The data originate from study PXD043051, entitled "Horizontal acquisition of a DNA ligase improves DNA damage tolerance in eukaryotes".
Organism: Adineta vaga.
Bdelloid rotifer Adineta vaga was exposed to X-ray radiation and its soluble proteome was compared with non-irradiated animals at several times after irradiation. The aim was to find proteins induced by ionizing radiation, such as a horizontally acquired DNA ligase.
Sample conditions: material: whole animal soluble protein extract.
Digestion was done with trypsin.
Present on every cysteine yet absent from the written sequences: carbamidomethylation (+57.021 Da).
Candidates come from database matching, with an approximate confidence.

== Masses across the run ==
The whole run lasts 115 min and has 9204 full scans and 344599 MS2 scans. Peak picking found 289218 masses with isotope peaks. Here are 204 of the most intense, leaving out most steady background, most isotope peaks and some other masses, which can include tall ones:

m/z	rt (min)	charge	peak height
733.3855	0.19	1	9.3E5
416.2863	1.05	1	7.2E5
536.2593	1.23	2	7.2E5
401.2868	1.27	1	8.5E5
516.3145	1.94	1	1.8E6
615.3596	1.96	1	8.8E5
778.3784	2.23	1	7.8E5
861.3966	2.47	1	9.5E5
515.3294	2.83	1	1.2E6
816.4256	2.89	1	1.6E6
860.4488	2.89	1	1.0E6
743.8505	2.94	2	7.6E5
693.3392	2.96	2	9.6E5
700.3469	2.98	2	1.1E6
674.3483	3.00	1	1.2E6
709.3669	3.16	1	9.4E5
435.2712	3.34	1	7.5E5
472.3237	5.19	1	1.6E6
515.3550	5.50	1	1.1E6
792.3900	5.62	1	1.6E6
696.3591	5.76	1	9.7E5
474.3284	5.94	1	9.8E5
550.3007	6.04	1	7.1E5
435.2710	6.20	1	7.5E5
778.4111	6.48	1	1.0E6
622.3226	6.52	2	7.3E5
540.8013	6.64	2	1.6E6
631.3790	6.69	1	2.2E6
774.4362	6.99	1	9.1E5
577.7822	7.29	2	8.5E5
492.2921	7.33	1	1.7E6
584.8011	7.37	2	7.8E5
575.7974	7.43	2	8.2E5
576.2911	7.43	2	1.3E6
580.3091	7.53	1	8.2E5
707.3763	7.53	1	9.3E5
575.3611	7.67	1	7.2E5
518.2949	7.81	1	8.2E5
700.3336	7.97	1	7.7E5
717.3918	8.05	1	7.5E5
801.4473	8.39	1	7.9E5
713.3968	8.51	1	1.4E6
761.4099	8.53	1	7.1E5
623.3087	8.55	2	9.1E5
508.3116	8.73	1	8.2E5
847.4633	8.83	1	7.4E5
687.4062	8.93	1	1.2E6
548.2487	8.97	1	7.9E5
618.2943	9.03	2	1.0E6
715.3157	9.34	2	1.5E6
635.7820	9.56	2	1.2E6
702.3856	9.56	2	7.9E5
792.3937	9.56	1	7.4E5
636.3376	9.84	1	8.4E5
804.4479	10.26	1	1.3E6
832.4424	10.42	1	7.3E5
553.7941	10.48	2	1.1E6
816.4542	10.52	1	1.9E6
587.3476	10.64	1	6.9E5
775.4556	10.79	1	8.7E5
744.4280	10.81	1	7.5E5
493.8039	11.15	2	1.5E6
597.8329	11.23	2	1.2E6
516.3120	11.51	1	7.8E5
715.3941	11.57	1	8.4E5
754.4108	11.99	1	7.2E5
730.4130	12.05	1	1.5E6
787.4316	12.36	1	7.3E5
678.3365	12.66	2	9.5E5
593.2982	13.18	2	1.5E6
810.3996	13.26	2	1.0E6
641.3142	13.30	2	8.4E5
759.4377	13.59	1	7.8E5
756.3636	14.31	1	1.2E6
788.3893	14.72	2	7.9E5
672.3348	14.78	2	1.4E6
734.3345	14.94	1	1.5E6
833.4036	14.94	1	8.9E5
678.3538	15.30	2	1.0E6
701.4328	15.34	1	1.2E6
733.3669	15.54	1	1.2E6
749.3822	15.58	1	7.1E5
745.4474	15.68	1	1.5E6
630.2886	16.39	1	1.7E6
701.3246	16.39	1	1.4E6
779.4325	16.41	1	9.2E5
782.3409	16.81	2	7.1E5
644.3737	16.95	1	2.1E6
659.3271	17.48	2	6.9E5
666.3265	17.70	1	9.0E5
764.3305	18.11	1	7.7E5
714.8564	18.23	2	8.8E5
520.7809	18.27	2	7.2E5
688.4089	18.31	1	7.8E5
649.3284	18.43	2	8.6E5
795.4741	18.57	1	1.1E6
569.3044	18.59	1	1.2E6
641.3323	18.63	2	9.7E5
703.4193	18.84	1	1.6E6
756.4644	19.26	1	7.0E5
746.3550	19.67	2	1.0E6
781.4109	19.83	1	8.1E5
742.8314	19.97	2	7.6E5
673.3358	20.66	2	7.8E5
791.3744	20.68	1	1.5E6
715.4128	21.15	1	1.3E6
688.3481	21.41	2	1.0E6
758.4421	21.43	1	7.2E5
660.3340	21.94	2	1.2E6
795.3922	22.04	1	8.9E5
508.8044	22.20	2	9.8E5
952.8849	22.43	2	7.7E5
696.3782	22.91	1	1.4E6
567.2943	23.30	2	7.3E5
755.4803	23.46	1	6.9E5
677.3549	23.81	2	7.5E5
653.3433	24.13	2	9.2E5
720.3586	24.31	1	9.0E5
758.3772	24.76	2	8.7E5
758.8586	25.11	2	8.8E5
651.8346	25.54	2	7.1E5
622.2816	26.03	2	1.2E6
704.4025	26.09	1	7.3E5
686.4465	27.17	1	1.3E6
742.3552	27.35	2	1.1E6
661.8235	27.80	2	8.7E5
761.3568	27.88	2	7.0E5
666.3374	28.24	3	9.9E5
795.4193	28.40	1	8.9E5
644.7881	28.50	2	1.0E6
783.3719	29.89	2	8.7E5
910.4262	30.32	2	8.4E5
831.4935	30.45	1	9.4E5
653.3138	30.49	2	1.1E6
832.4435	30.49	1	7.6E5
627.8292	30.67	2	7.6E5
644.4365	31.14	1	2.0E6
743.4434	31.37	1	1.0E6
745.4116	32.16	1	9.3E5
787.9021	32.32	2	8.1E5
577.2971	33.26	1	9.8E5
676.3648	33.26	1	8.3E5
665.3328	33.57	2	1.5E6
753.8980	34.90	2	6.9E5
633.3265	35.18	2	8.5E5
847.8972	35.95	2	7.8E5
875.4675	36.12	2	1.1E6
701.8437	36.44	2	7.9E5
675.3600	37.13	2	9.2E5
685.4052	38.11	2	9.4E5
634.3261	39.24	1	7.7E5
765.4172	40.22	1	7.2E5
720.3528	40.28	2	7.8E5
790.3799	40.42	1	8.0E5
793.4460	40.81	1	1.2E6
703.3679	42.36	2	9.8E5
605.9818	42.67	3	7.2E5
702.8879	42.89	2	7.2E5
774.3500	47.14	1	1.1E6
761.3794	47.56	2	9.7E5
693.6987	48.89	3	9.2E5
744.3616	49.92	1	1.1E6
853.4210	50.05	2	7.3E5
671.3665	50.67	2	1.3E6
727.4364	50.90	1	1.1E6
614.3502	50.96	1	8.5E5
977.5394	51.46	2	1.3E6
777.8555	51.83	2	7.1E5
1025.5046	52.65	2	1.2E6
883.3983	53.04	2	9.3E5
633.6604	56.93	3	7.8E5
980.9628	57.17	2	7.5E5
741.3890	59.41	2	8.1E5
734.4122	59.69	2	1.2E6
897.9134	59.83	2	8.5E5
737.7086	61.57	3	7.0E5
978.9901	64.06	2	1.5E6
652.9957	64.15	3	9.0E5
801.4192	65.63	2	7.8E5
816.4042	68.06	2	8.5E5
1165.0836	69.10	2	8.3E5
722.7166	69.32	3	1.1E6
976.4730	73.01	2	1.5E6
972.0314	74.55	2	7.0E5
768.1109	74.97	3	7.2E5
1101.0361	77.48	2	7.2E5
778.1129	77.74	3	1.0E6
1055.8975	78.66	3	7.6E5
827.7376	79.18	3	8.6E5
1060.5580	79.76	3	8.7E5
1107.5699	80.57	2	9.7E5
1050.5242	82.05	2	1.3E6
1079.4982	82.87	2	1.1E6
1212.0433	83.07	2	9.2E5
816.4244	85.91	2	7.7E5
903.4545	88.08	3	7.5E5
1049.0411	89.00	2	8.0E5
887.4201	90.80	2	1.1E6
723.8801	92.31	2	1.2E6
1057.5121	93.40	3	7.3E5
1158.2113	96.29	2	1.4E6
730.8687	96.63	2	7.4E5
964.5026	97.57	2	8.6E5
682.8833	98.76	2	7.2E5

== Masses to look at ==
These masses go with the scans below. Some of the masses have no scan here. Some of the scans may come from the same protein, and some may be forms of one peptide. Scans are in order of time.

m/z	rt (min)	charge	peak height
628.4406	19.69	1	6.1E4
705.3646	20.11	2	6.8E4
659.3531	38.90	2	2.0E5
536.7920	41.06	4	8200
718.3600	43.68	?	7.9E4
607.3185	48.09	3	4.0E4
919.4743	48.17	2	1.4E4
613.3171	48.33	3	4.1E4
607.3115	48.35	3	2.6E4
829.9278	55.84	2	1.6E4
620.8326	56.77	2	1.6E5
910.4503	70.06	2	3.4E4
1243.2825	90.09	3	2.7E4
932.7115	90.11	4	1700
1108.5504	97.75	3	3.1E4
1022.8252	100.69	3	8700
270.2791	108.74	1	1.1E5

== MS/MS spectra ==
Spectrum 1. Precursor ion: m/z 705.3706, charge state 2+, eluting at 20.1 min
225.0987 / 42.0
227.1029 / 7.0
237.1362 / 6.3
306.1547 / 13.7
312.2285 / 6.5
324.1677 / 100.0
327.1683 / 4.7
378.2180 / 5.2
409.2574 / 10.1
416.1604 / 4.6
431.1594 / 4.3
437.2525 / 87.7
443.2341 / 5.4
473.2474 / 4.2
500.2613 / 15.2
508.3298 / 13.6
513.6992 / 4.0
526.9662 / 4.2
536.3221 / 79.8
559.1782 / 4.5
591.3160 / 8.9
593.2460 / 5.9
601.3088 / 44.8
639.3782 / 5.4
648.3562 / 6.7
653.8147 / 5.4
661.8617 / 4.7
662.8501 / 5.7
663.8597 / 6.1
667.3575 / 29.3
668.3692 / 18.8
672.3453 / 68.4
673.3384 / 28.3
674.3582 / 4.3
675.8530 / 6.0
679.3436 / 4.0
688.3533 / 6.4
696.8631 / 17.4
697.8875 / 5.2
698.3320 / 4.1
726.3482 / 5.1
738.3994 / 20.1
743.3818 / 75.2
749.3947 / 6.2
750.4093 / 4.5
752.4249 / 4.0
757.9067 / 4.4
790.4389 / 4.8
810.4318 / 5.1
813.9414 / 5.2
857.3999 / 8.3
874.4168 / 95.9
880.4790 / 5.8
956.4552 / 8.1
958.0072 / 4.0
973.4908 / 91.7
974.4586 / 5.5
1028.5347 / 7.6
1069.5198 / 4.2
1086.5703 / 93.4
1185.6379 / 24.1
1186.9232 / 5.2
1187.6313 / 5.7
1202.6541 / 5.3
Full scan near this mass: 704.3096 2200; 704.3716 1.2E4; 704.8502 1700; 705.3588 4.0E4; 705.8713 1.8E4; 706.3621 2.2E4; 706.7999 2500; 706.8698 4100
Identified fragments: {"y4": 500.2613, "y5 +T": 601.3088, "y6 +A": 672.3453, "y7 +A": 743.3818, "y8 +M": 874.4168, "y9 +V": 973.4908, "y10 +I": 1086.5703, "y11 +V": 1185.6379, "y12(2+) +H": 661.8617, "b2 +SH": 225.0987, "b3 +V": 324.1677, "b4 +I": 437.2525, "b5 +V": 536.3221, "b6 +M": 667.3575, "b7 +A": 738.3994, "y7-NH3": 726.3482, "y8-NH3": 857.3999, "y9-NH3": 956.4552, "b3-H2O": 306.1547, "a4": 409.2574, "a5": 508.3298, "precursor-NH3(2+)": 696.8631, "internal HV": 237.1362, "internal VIV": 312.2285, "internal ATNR": 443.2341}
Likeliest peptide: SHVIVMAATNRPN
Conf.: 0.99
Protein: vesicle-fusing ATPase (EDS130_LOCUS25539, A0A814WHL4, Adineta ricciae)

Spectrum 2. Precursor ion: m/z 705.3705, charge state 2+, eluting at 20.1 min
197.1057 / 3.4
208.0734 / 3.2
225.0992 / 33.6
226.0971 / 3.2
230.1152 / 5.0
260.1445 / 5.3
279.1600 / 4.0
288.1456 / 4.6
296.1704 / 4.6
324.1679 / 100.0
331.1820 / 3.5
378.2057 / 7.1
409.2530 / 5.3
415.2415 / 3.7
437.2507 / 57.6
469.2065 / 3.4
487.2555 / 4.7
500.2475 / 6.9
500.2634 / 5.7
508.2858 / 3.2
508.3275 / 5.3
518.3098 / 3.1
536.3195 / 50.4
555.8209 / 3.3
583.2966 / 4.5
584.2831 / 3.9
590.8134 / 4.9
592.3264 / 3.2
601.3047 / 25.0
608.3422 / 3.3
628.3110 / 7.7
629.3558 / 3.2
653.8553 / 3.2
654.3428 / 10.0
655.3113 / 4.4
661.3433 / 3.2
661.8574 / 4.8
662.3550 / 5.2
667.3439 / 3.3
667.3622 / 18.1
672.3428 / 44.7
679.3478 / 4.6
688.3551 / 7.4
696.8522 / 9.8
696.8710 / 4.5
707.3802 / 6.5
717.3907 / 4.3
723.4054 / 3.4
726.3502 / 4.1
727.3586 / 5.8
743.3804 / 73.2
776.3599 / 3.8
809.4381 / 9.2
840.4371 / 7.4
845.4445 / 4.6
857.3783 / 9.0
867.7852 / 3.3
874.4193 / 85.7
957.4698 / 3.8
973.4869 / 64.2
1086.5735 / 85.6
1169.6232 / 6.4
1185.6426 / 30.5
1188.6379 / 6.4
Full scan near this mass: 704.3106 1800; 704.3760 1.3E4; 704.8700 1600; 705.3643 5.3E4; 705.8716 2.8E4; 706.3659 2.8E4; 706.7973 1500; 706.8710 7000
Same precursor as scan 1 and at about the same time. Recurring here: that scan's y5, y6, y7, y8, y9, y10, y11 and y12(2+).
Identified fragments: {"y2 +PN": 230.1152, "y4 +NR": 500.2634, "y5 +T": 601.3047, "y6 +A": 672.3428, "y7 +A": 743.3804, "y8 +M": 874.4193, "y9 +V": 973.4869, "y9(2+)": 487.2555, "y10 +I": 1086.5735, "y11 +V": 1185.6426, "y12(2+) +H": 661.8574, "b2 +SH": 225.0992, "b3 +V": 324.1679, "b4 +I": 437.2507, "b5 +V": 536.3195, "b6 +M": 667.3622, "b8 +AA": 809.4381, "b11(2+) +TNR": 590.8134, "y5-H2O": 583.2966, "y5-NH3": 584.2831, "y6-H2O": 654.3428, "y6-NH3": 655.3113, "y7-NH3": 726.3502, "b5-H2O": 518.3098, "a2": 197.1057, "a3": 296.1704, "a4": 409.2530, "a5": 508.3275, "precursor-NH3(2+)": 696.8522, "y12(2+) 13C": 662.3550}
Likeliest peptide: SHVIVMAATNRPN
Conf.: 0.99
Protein: vesicle-fusing ATPase (EDS130_LOCUS25539, A0A814WHL4, Adineta ricciae)

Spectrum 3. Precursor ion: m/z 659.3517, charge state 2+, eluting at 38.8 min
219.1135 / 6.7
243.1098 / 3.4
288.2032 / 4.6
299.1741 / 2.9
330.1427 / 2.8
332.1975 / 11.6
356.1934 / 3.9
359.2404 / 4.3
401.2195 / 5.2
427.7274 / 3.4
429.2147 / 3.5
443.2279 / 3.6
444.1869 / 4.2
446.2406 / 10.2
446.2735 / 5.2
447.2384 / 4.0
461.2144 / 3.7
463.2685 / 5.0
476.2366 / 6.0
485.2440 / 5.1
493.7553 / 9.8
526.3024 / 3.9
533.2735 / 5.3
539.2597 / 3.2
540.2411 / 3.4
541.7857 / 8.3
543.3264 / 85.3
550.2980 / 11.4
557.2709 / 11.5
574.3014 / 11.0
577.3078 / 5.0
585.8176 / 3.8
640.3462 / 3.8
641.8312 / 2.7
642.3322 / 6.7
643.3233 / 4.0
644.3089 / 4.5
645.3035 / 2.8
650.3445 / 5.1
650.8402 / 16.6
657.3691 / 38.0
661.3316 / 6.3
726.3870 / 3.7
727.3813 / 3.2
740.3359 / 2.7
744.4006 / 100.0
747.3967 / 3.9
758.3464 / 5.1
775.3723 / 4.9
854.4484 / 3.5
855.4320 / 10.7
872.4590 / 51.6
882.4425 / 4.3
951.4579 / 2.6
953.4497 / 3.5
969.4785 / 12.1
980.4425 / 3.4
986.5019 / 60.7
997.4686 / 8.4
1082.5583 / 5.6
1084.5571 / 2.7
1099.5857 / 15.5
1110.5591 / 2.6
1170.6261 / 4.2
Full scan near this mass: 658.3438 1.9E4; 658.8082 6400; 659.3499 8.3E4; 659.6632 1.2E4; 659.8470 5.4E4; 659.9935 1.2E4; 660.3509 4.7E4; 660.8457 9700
Identified fragments: {"y2 +LR": 288.2032, "y3 +A": 359.2404, "y4 +S": 446.2735, "y5 +P": 543.3264, "y6 +N": 657.3691, "y7 +S": 744.4006, "y8 +Q": 872.4590, "y9 +N": 986.5019, "y9(2+)": 493.7553, "y10 +L": 1099.5857, "y10(2+)": 550.2980, "y11 +A": 1170.6261, "y11(2+)": 585.8176, "b2 +FA": 219.1135, "b3 +L": 332.1975, "b4 +N": 446.2406, "b5 +Q": 574.3014, "b6 +S": 661.3316, "b7 +N": 775.3723, "y5-NH3": 526.3024, "y6-NH3": 640.3462, "y7-H2O": 726.3870, "y7-NH3": 727.3813, "y8-H2O": 854.4484, "y8-NH3": 855.4320, "y8-H2O(2+)": 427.7274, "y9-NH3": 969.4785, "y9-NH3(2+)": 485.2440, "y10-NH3": 1082.5583, "y10-NH3(2+)": 541.7857, "y11-NH3(2+)": 577.3078, "b4-NH3": 429.2147, "b5-NH3": 557.2709, "b6-H2O": 643.3233, "b6-NH3": 644.3089, "b7-NH3": 758.3464, "precursor-H2O(2+)": 650.3445, "precursor-NH3(2+)": 650.8402, "internal NQ": 243.1098, "internal ALN": 299.1741, "internal NQS": 330.1427, "internal LNQ": 356.1934, "internal LNQS": 443.2279, "internal NQSN": 444.1869}
Likeliest peptide: FALNQSNPSALR
Conf.: 0.99
Protein: vesicle-fusing ATPase (EDS130_LOCUS25539, A0A814WHL4, Adineta ricciae)

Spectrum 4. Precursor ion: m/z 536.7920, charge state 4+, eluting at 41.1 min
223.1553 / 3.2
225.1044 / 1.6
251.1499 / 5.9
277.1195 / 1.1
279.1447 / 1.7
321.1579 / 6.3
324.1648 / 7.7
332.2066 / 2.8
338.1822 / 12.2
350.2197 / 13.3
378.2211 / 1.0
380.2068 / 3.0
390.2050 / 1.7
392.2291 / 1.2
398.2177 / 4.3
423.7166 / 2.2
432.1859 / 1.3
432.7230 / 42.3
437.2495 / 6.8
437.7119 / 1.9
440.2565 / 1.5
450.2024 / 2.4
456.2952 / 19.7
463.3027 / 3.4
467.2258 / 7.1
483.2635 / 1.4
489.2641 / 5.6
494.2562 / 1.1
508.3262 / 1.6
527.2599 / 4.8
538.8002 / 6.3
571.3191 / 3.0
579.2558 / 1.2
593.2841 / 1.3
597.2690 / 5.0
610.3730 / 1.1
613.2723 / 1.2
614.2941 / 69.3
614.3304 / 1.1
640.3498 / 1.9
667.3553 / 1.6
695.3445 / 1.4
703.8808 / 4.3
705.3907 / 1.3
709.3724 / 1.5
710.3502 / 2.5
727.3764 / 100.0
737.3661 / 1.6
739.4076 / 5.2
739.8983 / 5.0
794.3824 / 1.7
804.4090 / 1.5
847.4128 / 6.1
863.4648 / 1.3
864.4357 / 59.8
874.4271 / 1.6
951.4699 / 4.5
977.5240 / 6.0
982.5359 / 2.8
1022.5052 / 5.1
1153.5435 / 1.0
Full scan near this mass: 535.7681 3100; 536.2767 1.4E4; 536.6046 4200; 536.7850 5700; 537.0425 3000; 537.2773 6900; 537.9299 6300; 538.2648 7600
Identified fragments: {"y4": 456.2952, "y5 +D": 571.3191, "y9": 982.5359, "y13(2+)": 703.8808, "y14(2+) +A": 739.4076, "b3 +SHV": 324.1648, "b4 +I": 437.2495, "b6 +VM": 667.3553, "y9-NH3(2+)": 483.2635}
Likeliest peptide: SHVIVMAAT[-18.0106]NRPNSIDPALR
Conf.: 0.35
Also possible: none of these (0.65)
Protein: vesicle-fusing ATPase (EDS130_LOCUS25539, A0A814WHL4, Adineta ricciae), if the peptide is right

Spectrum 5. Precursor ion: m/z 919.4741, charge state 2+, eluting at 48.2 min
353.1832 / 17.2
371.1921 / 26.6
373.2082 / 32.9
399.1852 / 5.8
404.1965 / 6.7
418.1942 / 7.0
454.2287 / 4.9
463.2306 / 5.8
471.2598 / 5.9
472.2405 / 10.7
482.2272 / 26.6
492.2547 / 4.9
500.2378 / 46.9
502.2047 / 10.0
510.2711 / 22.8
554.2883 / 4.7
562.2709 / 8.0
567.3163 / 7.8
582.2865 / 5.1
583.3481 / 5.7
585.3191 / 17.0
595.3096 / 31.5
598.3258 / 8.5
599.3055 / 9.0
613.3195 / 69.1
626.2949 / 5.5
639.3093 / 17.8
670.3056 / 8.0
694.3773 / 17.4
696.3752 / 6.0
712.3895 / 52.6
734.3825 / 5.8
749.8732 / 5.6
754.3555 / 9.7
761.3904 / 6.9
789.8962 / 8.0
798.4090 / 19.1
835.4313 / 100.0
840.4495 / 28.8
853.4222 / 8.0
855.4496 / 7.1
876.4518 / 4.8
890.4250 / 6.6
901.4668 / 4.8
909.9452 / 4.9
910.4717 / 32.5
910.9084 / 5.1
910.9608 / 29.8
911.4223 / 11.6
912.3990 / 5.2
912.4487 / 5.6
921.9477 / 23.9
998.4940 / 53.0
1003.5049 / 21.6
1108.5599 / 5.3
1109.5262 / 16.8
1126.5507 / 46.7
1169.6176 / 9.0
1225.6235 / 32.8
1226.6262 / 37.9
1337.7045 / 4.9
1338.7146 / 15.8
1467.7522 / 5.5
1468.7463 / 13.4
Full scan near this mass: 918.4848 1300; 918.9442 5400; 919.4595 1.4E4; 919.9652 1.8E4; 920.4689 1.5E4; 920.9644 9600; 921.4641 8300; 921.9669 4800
Identified fragments: {"y3 +PEK": 373.2082, "y4 +H": 510.2711, "y5 +E": 639.3093, "y7 +PV": 835.4313, "y8 +Y": 998.4940, "y9 +Q": 1126.5507, "y10 +V": 1225.6235, "y11 +L": 1338.7146, "y12 +E": 1467.7522, "y12(2+)": 734.3825, "y13(2+) +Q": 798.4090, "b3 +ELQ": 371.1921, "b4 +E": 500.2378, "b5 +L": 613.3195, "b6 +V": 712.3895, "b7 +Q": 840.4495, "b8 +Y": 1003.5049, "y4-H2O": 492.2547, "y9-NH3": 1109.5262, "y13-NH3(2+)": 789.8962, "b3-H2O": 353.1832, "b4-H2O": 482.2272, "b5-H2O": 595.3096, "b6-H2O": 694.3773, "a4": 472.2405, "precursor-H2O(2+)": 910.4717, "precursor-NH3(2+)": 910.9608, "internal PVEH": 463.2306, "y10 13C": 1226.6262}
Likeliest peptide: ELQELVQYPVEHPEK
Conf.: 0.99
Protein: vesicle-fusing ATPase (EDS130_LOCUS25539, A0A814WHL4, Adineta ricciae)

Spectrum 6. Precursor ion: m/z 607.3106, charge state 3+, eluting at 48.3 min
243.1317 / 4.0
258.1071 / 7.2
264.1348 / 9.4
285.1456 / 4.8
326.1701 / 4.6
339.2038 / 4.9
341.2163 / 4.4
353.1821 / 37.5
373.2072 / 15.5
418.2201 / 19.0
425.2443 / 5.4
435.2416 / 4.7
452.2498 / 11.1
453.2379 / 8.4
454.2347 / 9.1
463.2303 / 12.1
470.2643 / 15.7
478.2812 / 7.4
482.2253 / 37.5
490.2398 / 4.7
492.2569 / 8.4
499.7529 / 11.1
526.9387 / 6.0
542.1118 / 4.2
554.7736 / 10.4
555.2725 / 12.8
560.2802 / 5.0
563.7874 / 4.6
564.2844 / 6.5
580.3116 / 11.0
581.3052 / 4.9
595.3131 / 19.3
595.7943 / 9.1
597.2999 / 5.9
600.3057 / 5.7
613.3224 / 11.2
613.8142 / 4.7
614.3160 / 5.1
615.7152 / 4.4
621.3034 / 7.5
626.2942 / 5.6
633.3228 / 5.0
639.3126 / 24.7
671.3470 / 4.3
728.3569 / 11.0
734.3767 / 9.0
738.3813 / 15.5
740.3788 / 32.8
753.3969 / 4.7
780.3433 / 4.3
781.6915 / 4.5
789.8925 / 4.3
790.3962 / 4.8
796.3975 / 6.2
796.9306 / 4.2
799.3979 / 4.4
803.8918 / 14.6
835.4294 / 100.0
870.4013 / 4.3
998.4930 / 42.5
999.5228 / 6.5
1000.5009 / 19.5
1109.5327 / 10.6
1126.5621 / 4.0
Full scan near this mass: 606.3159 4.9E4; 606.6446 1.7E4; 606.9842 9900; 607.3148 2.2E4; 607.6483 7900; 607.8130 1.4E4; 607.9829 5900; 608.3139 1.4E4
Against scan 5, this peptide measures about 18.02 Da lighter. Recurring here: scan 5's y3, y5, y7, y8, y9 and y12(2+). Moved by the same mass: scan 5's b4 to 482.2253.
Identified fragments: {"y3 +PEK": 373.2072, "y5 +EH": 639.3126, "y6 +V": 738.3813, "y7 +P": 835.4294, "y7(2+)": 418.2201, "y8 +Y": 998.4930, "y8(2+)": 499.7529, "y9 +Q": 1126.5621, "y9(2+)": 563.7874, "y10(2+) +V": 613.3224, "y12(2+) +EL": 734.3767, "b3 +[-18.0106]-ELQ": 353.1821, "b4 +E": 482.2253, "b5 +L": 595.3131, "y4-H2O": 492.2569, "y5-H2O": 621.3034, "y9-NH3": 1109.5327, "y9-H2O(2+)": 554.7736, "y9-NH3(2+)": 555.2725, "y13-NH3(2+)": 789.8925, "a4": 454.2347, "internal QE": 258.1071, "internal PVE": 326.1701, "internal PVEH": 463.2303, "internal QELV": 470.2643, "y13-NH3(2+) 13C": 790.3962}
Likeliest peptide: [-18.0106]-ELQELVQYPVEHPEK
Conf.: 0.75
Also possible: none of these (0.25)
Protein: vesicle-fusing ATPase (EDS130_LOCUS25539, A0A814WHL4, Adineta ricciae), if the peptide is right

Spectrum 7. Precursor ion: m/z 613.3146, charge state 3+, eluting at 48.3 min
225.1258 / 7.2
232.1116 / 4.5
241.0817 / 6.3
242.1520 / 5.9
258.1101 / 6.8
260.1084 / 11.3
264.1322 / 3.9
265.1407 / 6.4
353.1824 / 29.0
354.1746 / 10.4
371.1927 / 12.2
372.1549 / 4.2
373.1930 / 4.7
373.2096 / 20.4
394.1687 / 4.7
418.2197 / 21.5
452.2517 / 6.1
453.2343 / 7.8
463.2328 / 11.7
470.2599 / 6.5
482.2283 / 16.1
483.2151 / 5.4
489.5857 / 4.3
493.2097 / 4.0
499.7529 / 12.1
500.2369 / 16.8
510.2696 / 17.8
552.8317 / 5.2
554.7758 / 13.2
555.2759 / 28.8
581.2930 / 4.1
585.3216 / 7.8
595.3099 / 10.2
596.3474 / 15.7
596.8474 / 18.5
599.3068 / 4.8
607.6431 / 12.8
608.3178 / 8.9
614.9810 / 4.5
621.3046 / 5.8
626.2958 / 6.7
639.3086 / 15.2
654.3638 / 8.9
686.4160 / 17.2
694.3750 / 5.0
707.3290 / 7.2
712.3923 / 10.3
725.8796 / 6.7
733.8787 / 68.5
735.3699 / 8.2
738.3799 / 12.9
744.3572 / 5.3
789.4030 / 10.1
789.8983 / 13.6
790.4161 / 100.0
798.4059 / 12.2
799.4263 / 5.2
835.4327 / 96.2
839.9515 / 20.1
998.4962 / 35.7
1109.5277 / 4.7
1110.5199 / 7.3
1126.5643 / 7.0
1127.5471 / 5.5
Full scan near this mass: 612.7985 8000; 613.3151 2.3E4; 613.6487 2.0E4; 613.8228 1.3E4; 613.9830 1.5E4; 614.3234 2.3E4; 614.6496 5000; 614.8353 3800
The same neutral mass as scan 5, in a different charge state and at about the same time. Recurring here: scan 5's b6, y3, y4, y5, y7, y8, y9 and y13(2+).
Identified fragments: {"y3 +PEK": 373.2096, "y4 +H": 510.2696, "y5 +E": 639.3086, "y6 +V": 738.3799, "y7 +P": 835.4327, "y7(2+)": 418.2197, "y8 +Y": 998.4962, "y8(2+)": 499.7529, "y9 +Q": 1126.5643, "y13(2+)": 798.4059, "b3 +ELQ": 371.1927, "b4 +E": 500.2369, "b6 +LV": 712.3923, "y5-H2O": 621.3046, "y9-NH3": 1109.5277, "y9-H2O(2+)": 554.7758, "y13-H2O(2+)": 789.4030, "y13-NH3(2+)": 789.8983, "b2-H2O": 225.1258, "b3-H2O": 353.1824, "b4-H2O": 482.2283, "b4-NH3": 483.2151, "b5-H2O": 595.3099, "b6-H2O": 694.3750, "precursor-NH3(3+)": 607.6431, "internal LQ": 242.1520, "internal QE": 258.1101, "internal PVEH": 463.2328, "internal QELV": 470.2599}
Likeliest peptide: ELQELVQYPVEHPEK
Conf.: 0.99
Protein: vesicle-fusing ATPase (EDS130_LOCUS25539, A0A814WHL4, Adineta ricciae)

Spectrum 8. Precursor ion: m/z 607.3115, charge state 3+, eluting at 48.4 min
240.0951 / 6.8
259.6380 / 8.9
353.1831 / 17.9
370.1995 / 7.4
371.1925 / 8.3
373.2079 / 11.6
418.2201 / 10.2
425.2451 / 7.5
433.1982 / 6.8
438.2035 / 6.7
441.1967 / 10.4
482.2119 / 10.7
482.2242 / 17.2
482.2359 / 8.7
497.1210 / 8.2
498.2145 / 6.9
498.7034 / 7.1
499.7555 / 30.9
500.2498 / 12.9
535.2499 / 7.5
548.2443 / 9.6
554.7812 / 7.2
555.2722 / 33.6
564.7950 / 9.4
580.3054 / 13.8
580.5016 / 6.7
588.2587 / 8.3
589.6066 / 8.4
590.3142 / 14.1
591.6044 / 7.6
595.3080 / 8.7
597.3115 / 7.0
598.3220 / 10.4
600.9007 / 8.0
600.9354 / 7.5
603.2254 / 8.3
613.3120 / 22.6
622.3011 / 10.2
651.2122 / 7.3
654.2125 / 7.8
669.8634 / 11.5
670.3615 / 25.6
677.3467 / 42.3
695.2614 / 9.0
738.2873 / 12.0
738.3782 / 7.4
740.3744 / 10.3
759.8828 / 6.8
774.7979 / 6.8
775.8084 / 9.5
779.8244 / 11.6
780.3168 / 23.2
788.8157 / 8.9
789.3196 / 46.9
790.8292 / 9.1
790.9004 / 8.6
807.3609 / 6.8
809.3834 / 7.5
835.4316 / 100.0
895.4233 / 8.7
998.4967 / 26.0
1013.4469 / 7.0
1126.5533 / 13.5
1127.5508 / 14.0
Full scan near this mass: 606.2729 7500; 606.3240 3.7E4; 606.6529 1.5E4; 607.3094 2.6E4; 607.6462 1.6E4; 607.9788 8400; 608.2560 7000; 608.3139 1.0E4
Compared with scan 7, this peptide measures about 18.01 Da lighter. Recurring here: that scan's b3, y3, y6, y7, y7(2+), y8, y8(2+) and y9. Shifted by that mass: that scan's b4 to 482.2242.
Identified fragments: {"y3 +PEK": 373.2079, "y6 +VEH": 738.3782, "y7 +P": 835.4316, "y7(2+)": 418.2201, "y8 +Y": 998.4967, "y8(2+)": 499.7555, "y9 +Q": 1126.5533, "y10(2+) +V": 613.3120, "b3 +ELQ": 371.1925, "b4 +E[-18.0106]": 482.2242, "b5 +L": 595.3080, "y9-NH3(2+)": 555.2722, "b3-H2O": 353.1831, "b6-NH3": 677.3467, "y9 13C": 1127.5508}
Likeliest peptide: ELQE[-18.0106]LVQYPVEHPEK
Conf.: 0.80
Also possible: E[-18.0106]LQELVQYPVEHPEK (0.05)
Protein: vesicle-fusing ATPase (EDS130_LOCUS25539, A0A814WHL4, Adineta ricciae)

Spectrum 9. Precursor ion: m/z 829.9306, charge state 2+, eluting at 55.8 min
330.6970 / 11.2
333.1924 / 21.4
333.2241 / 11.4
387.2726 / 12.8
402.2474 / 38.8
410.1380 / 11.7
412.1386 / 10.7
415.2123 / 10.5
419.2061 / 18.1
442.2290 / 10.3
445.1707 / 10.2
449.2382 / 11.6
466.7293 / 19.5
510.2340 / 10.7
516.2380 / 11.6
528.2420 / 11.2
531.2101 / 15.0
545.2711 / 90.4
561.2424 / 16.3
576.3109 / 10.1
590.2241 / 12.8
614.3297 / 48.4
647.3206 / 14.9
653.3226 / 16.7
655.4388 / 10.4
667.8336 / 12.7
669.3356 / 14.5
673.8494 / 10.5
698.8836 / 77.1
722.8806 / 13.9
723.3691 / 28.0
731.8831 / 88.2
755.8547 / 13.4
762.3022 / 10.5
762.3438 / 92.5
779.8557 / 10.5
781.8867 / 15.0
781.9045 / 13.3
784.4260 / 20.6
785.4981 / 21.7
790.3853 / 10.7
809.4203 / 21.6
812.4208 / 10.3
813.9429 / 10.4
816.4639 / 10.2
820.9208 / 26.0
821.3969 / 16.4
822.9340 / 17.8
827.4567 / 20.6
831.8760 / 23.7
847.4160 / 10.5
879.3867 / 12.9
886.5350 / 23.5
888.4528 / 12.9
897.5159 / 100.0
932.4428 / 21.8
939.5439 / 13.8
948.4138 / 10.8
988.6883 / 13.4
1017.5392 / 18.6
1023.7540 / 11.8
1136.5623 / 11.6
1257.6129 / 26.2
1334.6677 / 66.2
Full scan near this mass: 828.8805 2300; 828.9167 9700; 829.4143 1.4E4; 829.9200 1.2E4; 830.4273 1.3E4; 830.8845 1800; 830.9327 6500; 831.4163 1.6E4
Identified fragments: {"y4": 402.2474, "y6 +PD": 614.3297, "y8 +GI": 784.4260, "y9 +I": 897.5159, "y13(2+)": 698.8836, "b3 +FDR": 419.2061, "b5 +EV": 647.3206, "b6 +D": 762.3438, "b8 +IG": 932.4428, "b8(2+)": 466.7293, "b11 +IPD": 1257.6129, "precursor-H2O(2+)": 820.9208}
Likeliest peptide: FDREVDIGIPDAVGR
Conf.: 0.99
Protein: vesicle-fusing ATPase (EDS130_LOCUS25539, A0A814WHL4, Adineta ricciae)

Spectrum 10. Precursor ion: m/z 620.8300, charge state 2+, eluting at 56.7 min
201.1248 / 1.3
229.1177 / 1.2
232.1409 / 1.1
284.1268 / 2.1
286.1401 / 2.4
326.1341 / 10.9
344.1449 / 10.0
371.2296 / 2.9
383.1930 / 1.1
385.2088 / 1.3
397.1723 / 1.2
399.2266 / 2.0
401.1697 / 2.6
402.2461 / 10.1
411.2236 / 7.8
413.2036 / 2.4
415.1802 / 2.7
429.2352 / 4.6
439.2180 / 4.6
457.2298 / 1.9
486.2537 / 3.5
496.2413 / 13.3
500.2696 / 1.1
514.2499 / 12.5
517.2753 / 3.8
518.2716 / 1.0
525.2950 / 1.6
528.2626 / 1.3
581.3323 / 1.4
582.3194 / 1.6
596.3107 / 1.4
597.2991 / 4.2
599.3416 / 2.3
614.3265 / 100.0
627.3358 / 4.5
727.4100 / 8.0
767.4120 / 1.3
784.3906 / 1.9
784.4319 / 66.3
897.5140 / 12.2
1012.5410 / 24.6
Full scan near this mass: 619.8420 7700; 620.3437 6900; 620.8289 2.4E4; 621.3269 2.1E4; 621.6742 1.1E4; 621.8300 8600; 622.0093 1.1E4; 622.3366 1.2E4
Against scan 9, this peptide measures about 418.20 Da lighter. Shared peaks include that scan's y4, y6, y8 and y9. Moved by the same mass: scan 9's b5 to 229.1177 (b2 here), b6 to 344.1449 (b3 here), b8 to 514.2499 (b5 here).
Identified fragments: {"y2 +GR": 232.1409, "y4 +AV": 402.2461, "y5 +D": 517.2753, "y6 +P": 614.3265, "y7 +I": 727.4100, "y8 +G": 784.4319, "y9 +I": 897.5140, "y10 +D": 1012.5410, "b2 +EV": 229.1177, "b3 +D": 344.1449, "b4 +I": 457.2298, "b5 +G": 514.2499, "b6 +I": 627.3358, "y6-H2O": 596.3107, "y6-NH3": 597.2991, "y8-NH3": 767.4120, "b3-H2O": 326.1341, "b4-H2O": 439.2180, "b5-H2O": 496.2413, "a2": 201.1248, "a4": 429.2352, "a5": 486.2537, "a6": 599.3416, "internal PDA": 284.1268, "internal DIG": 286.1401, "internal GIPD": 383.1930, "internal VDIG": 385.2088, "internal DIGI": 399.2266}
Likeliest peptide: EVDIGIPDAVGR
Conf.: 0.90
Also possible: EVDLGIPDAVGR (0.10)
Protein: vesicle-fusing ATPase (EDS130_LOCUS25539, A0A814WHL4, Adineta ricciae)

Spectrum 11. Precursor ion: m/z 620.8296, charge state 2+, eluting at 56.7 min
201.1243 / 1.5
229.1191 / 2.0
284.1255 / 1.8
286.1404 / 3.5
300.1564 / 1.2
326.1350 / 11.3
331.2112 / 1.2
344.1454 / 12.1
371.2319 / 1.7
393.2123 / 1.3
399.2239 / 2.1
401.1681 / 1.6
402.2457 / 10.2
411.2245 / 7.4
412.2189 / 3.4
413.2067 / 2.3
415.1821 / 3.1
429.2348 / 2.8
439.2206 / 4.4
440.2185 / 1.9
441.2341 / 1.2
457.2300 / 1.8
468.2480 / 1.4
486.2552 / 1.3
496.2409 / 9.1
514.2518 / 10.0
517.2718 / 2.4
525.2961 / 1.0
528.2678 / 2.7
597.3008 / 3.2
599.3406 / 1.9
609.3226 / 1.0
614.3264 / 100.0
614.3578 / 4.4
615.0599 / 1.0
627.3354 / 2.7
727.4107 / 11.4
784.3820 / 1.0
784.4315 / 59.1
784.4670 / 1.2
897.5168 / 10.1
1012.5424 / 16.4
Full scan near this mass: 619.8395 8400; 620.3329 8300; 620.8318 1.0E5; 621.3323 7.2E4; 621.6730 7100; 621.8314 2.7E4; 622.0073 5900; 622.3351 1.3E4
The same precursor as scan 10 and at about the same time. Recurring here: scan 10's b6, y4, y5, y6, y7, y8, y9 and y10.
Identified fragments: {"y3 +VGR": 331.2112, "y4 +A": 402.2457, "y5 +D": 517.2718, "y6 +P": 614.3264, "y7 +I": 727.4107, "y8 +G": 784.4315, "y9 +I": 897.5168, "y10 +D": 1012.5424, "b2 +EV": 229.1191, "b3 +D": 344.1454, "b4 +I": 457.2300, "b5 +G": 514.2518, "b6 +I": 627.3354, "y6-NH3": 597.3008, "b3-H2O": 326.1350, "b4-H2O": 439.2206, "b5-H2O": 496.2409, "b6-H2O": 609.3226, "a2": 201.1243, "a4": 429.2348, "a5": 486.2552, "a6": 599.3406, "internal PDA": 284.1255, "internal DIG": 286.1404, "internal DIGI": 399.2239}
Likeliest peptide: EVDIGIPDAVGR
Conf.: 0.90
Also possible: EVDLGIPDAVGR (0.10)
Protein: vesicle-fusing ATPase (EDS130_LOCUS25539, A0A814WHL4, Adineta ricciae)

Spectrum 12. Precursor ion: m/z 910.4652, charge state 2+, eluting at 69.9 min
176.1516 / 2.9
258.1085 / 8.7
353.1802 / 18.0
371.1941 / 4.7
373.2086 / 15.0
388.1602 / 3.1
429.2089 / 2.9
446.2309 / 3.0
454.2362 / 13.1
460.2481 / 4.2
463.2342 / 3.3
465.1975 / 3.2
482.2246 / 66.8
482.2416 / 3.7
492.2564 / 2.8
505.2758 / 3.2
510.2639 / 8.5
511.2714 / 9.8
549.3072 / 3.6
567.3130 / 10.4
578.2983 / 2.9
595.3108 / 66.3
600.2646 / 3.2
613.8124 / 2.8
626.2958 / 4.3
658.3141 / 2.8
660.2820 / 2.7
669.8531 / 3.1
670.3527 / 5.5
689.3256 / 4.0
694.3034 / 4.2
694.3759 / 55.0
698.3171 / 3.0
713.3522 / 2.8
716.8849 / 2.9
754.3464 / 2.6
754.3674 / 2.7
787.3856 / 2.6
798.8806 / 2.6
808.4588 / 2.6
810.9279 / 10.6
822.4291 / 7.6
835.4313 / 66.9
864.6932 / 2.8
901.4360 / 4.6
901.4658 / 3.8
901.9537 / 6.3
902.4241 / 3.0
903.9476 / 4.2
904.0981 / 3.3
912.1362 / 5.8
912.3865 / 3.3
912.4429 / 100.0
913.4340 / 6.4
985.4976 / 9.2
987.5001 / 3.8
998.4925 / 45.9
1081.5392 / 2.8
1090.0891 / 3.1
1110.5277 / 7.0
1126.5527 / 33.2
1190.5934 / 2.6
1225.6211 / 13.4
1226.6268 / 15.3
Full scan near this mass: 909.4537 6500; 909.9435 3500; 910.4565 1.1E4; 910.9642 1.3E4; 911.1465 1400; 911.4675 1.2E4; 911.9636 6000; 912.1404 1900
Compared with scan 7, this peptide measures about 18.01 Da lighter. The peaks in common include that scan's b3, y3, y4, y7, y8 and y9. Shifted by that mass: scan 7's b4 to 482.2246, b6 to 694.3759.
Identified fragments: {"y3 +PEK": 373.2086, "y4 +H": 510.2639, "y7 +PVE": 835.4313, "y8 +Y": 998.4925, "y9 +Q": 1126.5527, "y10 +V": 1225.6211, "y11(2+) +L": 669.8531, "b3 +ELQ": 371.1941, "b4 +E[-18.0106]": 482.2246, "b5 +L": 595.3108, "b6 +V": 694.3759, "b7 +Q": 822.4291, "b8 +Y": 985.4976, "y4-H2O": 492.2564, "b3-H2O": 353.1802, "b4-NH3": 465.1975, "a5": 567.3130, "precursor-H2O(2+)": 901.4658, "precursor-NH3(2+)": 901.9537, "internal PVEHPE": 689.3256, "y10 13C": 1226.6268}
Likeliest peptide: ELQE[-18.0106]LVQYPVEHPEK
Conf.: 0.85
Also possible: none of these (0.15)
Protein: vesicle-fusing ATPase (EDS130_LOCUS25539, A0A814WHL4, Adineta ricciae)

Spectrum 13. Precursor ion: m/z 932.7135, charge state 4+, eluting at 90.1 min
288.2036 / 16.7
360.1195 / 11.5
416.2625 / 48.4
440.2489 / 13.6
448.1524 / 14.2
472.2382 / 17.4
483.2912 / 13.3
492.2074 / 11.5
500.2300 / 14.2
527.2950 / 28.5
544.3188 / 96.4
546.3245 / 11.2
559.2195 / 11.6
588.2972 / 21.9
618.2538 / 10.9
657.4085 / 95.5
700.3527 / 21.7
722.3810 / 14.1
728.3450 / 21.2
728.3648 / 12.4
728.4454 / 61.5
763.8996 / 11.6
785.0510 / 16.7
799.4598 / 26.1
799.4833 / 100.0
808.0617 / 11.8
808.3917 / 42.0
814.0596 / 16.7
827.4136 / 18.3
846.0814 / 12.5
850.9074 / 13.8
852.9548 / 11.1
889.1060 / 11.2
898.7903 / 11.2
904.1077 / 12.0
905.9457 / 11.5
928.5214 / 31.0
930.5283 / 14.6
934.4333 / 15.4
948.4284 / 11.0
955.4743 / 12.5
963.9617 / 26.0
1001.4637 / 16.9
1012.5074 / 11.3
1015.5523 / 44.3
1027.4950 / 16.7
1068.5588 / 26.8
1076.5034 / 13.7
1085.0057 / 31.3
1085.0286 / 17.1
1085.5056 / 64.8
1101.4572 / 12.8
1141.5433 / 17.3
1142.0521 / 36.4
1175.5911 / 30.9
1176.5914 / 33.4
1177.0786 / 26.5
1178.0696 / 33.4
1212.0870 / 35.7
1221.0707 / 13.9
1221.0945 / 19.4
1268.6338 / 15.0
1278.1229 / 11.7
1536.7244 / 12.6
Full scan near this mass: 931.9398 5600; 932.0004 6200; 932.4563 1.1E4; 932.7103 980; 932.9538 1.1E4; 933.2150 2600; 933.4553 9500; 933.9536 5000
Identified fragments: {"y2 +IR": 288.2036, "y3 +Q": 416.2625, "y4 +Q": 544.3188, "y5 +L": 657.4085, "y6 +A": 728.4454, "y7 +A": 799.4833, "y8 +E": 928.5214, "y9 +S": 1015.5523, "y10 +C": 1175.5911, "y10(2+)": 588.2972, "b5": 500.2300, "b7 +DL": 728.3450, "b8 +V": 827.4136, "b9 +Q": 955.4743, "b10 +I": 1068.5588, "b20(2+)": 1027.4950, "b21(2+) +D": 1085.0057, "b22(2+) +L": 1141.5433, "b23(2+) +A": 1177.0786, "y4-NH3": 527.2950, "b21-NH3(2+)": 1076.5034, "b24-NH3(2+)": 1212.0870, "b25-NH3(2+)": 1268.6338, "a5": 472.2382, "a7": 700.3527, "internal CSEA": 448.1524, "internal LQQI": 483.2912, "b21(2+) 13C": 1085.5056, "b22(2+) 13C": 1142.0521, "y10 13C": 1176.5914}
Likeliest peptide: LGDDVDLVQIGNETHGYVGADLASLCSEAALQQIR
Conf.: 0.50
Also possible: LGDDVDLVQIGNETHGYVGADIASLCSEAALQQIR (0.50)
Protein: vesicle-fusing ATPase (EDS130_LOCUS25539, A0A814WHL4, Adineta ricciae)

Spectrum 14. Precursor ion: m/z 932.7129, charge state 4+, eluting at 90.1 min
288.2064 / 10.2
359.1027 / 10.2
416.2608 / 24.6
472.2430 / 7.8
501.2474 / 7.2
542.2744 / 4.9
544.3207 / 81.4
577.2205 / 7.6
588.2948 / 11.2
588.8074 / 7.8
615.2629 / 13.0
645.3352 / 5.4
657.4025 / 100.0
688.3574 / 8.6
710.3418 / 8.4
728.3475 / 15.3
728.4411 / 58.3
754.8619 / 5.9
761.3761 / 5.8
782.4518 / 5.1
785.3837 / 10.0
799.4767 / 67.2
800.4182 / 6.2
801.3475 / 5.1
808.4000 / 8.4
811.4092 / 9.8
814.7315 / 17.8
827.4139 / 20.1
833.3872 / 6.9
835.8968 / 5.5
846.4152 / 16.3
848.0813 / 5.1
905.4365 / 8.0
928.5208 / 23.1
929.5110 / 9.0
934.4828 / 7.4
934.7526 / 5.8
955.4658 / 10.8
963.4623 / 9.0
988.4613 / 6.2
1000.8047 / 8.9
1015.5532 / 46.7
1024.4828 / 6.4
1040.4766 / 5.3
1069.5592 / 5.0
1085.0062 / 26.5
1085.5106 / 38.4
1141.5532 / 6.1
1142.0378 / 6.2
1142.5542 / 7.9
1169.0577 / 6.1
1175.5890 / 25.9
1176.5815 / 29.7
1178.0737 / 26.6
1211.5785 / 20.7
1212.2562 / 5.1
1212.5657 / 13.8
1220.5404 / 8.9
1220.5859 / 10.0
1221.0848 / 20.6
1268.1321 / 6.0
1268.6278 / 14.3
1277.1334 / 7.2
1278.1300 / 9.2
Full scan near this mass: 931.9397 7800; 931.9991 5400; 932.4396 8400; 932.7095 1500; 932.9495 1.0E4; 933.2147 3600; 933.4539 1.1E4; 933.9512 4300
Identified fragments: {"y2 +IR": 288.2064, "y3 +Q": 416.2608, "y4 +Q": 544.3207, "y5 +L": 657.4025, "y6 +A": 728.4411, "y7 +A": 799.4767, "y8 +E": 928.5208, "y9 +S": 1015.5532, "y10 +C": 1175.5890, "y10(2+)": 588.2948, "y12(2+) +SL": 688.3574, "b6": 615.2629, "b7 +L": 728.3475, "b8 +V": 827.4139, "b9 +Q": 955.4658, "b18(2+)": 963.4623, "b21(2+) +GAD": 1085.0062, "b22(2+) +L": 1141.5532, "b24(2+) +AS": 1220.5859, "b25(2+) +L": 1277.1334, "y7-NH3": 782.4518, "b7-H2O": 710.3418, "b24-H2O(2+)": 1211.5785, "b25-H2O(2+)": 1268.1321, "b25-NH3(2+)": 1268.6278, "b21(2+) 13C": 1085.5106, "b24(2+) 13C": 1221.0848}
Likeliest peptide: LGDDVDLVQIGNETHGYVGADLASLCSEAALQQIR
Conf.: 0.50
Also possible: LGDDVDLVQIGNETHGYVGADIASLCSEAALQQIR (0.50)
Protein: vesicle-fusing ATPase (EDS130_LOCUS25539, A0A814WHL4, Adineta ricciae)

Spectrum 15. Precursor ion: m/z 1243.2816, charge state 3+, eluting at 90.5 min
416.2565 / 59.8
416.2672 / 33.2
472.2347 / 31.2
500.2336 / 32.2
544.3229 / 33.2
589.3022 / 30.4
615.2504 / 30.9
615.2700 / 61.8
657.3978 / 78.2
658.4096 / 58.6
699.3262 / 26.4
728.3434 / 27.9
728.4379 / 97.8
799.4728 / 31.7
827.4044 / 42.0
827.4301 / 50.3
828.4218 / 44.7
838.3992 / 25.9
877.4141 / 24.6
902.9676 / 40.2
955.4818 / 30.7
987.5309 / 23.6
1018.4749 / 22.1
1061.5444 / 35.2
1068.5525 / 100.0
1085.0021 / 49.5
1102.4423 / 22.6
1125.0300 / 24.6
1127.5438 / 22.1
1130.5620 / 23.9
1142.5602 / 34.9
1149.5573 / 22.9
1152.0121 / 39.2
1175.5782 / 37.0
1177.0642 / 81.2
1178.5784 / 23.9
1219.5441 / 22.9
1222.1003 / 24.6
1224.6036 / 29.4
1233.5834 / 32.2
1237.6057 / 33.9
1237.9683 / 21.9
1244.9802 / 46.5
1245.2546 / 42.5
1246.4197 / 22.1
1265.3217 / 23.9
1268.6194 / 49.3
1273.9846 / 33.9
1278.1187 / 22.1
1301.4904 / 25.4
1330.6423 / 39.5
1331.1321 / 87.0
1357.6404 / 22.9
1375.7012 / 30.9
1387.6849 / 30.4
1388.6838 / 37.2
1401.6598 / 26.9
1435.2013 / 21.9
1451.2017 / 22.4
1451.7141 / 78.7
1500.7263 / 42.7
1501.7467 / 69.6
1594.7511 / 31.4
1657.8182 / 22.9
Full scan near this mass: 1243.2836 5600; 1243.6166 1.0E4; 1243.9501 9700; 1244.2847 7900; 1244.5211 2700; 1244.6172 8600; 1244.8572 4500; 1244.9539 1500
Identified fragments: {"y3 +QIR": 416.2565, "y4 +Q": 544.3229, "y5 +L": 657.3978, "y6 +A": 728.4379, "y7 +A": 799.4728, "y10 +CSE": 1175.5782, "y12 +SL": 1375.7012, "y20(2+)": 1061.5444, "y25(2+)": 1330.6423, "y27(2+) +QI": 1451.2017, "b5": 500.2336, "b6 +D": 615.2700, "b7 +L": 728.3434, "b8 +V": 827.4044, "b9 +Q": 955.4818, "b10 +I": 1068.5525, "b21(2+)": 1085.0021, "b23(2+) +LA": 1177.0642, "b29(2+)": 1500.7263, "y15-NH3": 1657.8182, "b14-H2O": 1451.7141, "b20-H2O(2+)": 1018.4749, "b25-NH3(2+)": 1268.6194, "a5": 472.2347, "precursor-NH3(3+)": 1237.6057}
Likeliest peptide: LGDDVDLVQIGNETHGYVGADLASLCSEAALQQIR
Conf.: 0.45
Also possible: LGDDVDLVQIGNETHGYVGADIASLCSEAALQQIR (0.45)
Protein: vesicle-fusing ATPase (EDS130_LOCUS25539, A0A814WHL4, Adineta ricciae)

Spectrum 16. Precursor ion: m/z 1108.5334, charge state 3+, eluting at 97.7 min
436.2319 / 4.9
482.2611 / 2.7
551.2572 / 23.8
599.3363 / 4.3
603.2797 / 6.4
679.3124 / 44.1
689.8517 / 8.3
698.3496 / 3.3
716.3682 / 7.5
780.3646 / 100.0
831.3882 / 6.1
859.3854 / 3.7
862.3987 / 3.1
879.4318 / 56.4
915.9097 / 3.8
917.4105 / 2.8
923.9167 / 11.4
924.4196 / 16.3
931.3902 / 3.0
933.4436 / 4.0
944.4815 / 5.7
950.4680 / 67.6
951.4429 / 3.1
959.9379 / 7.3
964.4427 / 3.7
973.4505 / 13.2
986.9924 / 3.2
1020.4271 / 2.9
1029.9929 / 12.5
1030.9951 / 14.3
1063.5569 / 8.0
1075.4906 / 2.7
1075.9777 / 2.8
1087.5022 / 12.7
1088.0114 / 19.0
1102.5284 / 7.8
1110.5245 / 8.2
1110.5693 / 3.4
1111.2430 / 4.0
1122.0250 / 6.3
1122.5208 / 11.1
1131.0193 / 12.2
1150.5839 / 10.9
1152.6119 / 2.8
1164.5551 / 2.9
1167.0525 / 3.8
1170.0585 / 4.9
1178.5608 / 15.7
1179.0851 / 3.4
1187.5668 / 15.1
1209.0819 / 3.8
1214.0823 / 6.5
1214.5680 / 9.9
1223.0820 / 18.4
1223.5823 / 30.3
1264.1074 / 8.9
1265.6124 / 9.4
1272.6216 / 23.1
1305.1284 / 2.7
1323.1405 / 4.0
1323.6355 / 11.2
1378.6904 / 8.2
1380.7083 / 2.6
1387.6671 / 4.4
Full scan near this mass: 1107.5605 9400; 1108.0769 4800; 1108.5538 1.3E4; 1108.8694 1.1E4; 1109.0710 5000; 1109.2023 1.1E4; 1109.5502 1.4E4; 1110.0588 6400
Identified fragments: {"y3 +NFR": 436.2319, "y4 +D": 551.2572, "y5 +Q": 679.3124, "y6 +T": 780.3646, "y7 +V": 879.4318, "y8 +A": 950.4680, "y9 +L": 1063.5569, "y10 +S": 1150.5839, "y11 +D": 1265.6124, "y12 +L": 1378.6904, "y12(2+)": 689.8517, "b5": 603.2797, "b6 +I": 716.3682, "b7 +D": 831.3882, "b8 +L": 944.4815, "b16(2+)": 923.9167, "b17(2+) +V": 973.4505, "b18(2+) +L": 1029.9929, "b19(2+) +D": 1087.5022, "b20(2+) +S": 1131.0193, "b21(2+) +L": 1187.5668, "b22(2+) +A": 1223.0820, "b23(2+) +V": 1272.6216, "b24(2+) +T": 1323.1405, "y7-NH3": 862.3987, "y8-NH3": 933.4436, "b6-H2O": 698.3496, "b17-H2O(2+)": 964.4427, "b20-H2O(2+)": 1122.0250, "b20-NH3(2+)": 1122.5208, "b21-H2O(2+)": 1178.5608, "b22-H2O(2+)": 1214.0823, "b22-NH3(2+)": 1214.5680, "b23-NH3(2+)": 1264.1074, "precursor-H2O(3+)": 1102.5284, "b16(2+) 13C": 924.4196, "b19(2+) 13C": 1088.0114, "b22(2+) 13C": 1223.5823, "b24(2+) 13C": 1323.6355}
Likeliest peptide: EKMDVIDLEEDTIDAEVLDSLAVTQDNFR
Conf.: 0.99
Protein: vesicle-fusing ATPase (EDS130_LOCUS25539, A0A814WHL4, Adineta ricciae)

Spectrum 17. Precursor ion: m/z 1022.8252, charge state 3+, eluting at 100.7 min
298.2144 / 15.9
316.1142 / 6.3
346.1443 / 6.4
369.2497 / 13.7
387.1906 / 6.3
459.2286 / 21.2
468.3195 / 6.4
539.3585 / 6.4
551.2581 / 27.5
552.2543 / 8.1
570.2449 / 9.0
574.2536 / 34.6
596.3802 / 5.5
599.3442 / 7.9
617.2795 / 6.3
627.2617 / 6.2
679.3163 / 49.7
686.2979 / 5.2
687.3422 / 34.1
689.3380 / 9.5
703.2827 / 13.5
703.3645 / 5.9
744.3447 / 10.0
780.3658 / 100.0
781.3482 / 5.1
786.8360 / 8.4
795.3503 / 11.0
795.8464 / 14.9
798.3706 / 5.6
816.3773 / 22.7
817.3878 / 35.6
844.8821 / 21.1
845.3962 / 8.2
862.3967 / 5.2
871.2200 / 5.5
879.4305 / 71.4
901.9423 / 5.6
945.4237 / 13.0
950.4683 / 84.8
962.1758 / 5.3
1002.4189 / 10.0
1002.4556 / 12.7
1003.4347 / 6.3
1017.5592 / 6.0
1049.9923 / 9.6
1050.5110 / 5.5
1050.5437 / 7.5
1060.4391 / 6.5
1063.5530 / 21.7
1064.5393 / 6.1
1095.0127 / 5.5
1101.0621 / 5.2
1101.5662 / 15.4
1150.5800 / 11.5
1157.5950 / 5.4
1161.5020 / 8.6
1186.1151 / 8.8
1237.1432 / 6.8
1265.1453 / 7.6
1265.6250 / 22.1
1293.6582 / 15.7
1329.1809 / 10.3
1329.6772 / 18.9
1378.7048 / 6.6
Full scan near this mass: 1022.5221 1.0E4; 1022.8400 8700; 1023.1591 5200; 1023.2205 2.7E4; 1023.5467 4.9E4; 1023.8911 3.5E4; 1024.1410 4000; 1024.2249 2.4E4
Relative to scan 16, this peptide measures about 257.12 Da lighter. The peaks in common include scan 16's y5, y6, y7, y8, y9, y10, y11 and y12. Shifted by that mass: scan 16's b7 to 574.2536 (b5 here), b8 to 687.3422 (b6 here).
Identified fragments: {"y4": 551.2581, "y5 +Q": 679.3163, "y6 +T": 780.3658, "y7 +V": 879.4305, "y8 +A": 950.4683, "y9 +L": 1063.5530, "y10 +S": 1150.5800, "y11 +D": 1265.6250, "y12 +L": 1378.7048, "b3 +MDV": 346.1443, "b4 +I": 459.2286, "b5 +D": 574.2536, "b6 +L": 687.3422, "b7 +E": 816.3773, "b8 +E": 945.4237, "b9 +D": 1060.4391, "b10 +T": 1161.5020, "y7-NH3": 862.3967, "b7-H2O": 798.3706, "internal DAE": 316.1142, "internal DSLA": 387.1906}
Likeliest peptide: MDVIDLEEDTIDAEVLDSLAVTQDNFR
Conf.: 0.99
Protein: vesicle-fusing ATPase (EDS130_LOCUS25539, A0A814WHL4, Adineta ricciae)

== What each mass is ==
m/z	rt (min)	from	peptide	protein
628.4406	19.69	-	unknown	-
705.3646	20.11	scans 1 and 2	SHVIVMAATNRPN	vesicle-fusing ATPase (A0A814WHL4)
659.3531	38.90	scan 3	FALNQSNPSALR	vesicle-fusing ATPase (A0A814WHL4)
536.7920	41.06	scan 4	SHVIVMAAT[-18.0106]NRPNSIDPALR (only a guess)	vesicle-fusing ATPase (A0A814WHL4), if the peptide is right
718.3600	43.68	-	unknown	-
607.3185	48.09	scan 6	[-18.0106]-ELQELVQYPVEHPEK (uncertain)	vesicle-fusing ATPase (A0A814WHL4), if the peptide is right
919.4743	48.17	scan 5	ELQELVQYPVEHPEK	vesicle-fusing ATPase (A0A814WHL4)
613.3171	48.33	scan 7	ELQELVQYPVEHPEK	vesicle-fusing ATPase (A0A814WHL4)
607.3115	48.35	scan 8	ELQE[-18.0106]LVQYPVEHPEK (site uncertain)	vesicle-fusing ATPase (A0A814WHL4)
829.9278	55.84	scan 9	FDREVDIGIPDAVGR	vesicle-fusing ATPase (A0A814WHL4)
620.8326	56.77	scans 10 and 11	EVDIGIPDAVGR	vesicle-fusing ATPase (A0A814WHL4)
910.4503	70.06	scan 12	ELQE[-18.0106]LVQYPVEHPEK	vesicle-fusing ATPase (A0A814WHL4)
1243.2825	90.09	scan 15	LGDDVDLVQIGNETHGYVGADLASLCSEAALQQIR (I or L uncertain)	vesicle-fusing ATPase (A0A814WHL4)
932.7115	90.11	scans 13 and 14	LGDDVDLVQIGNETHGYVGADLASLCSEAALQQIR (I or L uncertain)	vesicle-fusing ATPase (A0A814WHL4)
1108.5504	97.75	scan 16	EKMDVIDLEEDTIDAEVLDSLAVTQDNFR	vesicle-fusing ATPase (A0A814WHL4)
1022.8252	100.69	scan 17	MDVIDLEEDTIDAEVLDSLAVTQDNFR	vesicle-fusing ATPase (A0A814WHL4)
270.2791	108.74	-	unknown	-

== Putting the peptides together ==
- Scans 1, 2, 3, 5, 7, 8, 9, 10, 11, 12, 13, 14, 15, 16 and 17: 8 peptides of vesicle-fusing ATPase (EDS130_LOCUS25539, A0A814WHL4, Adineta ricciae). These scans cover residues 340-352, 364-378, 391-466 and 489-503 of its 808 residues. Scans 4 and 6 may belong here too.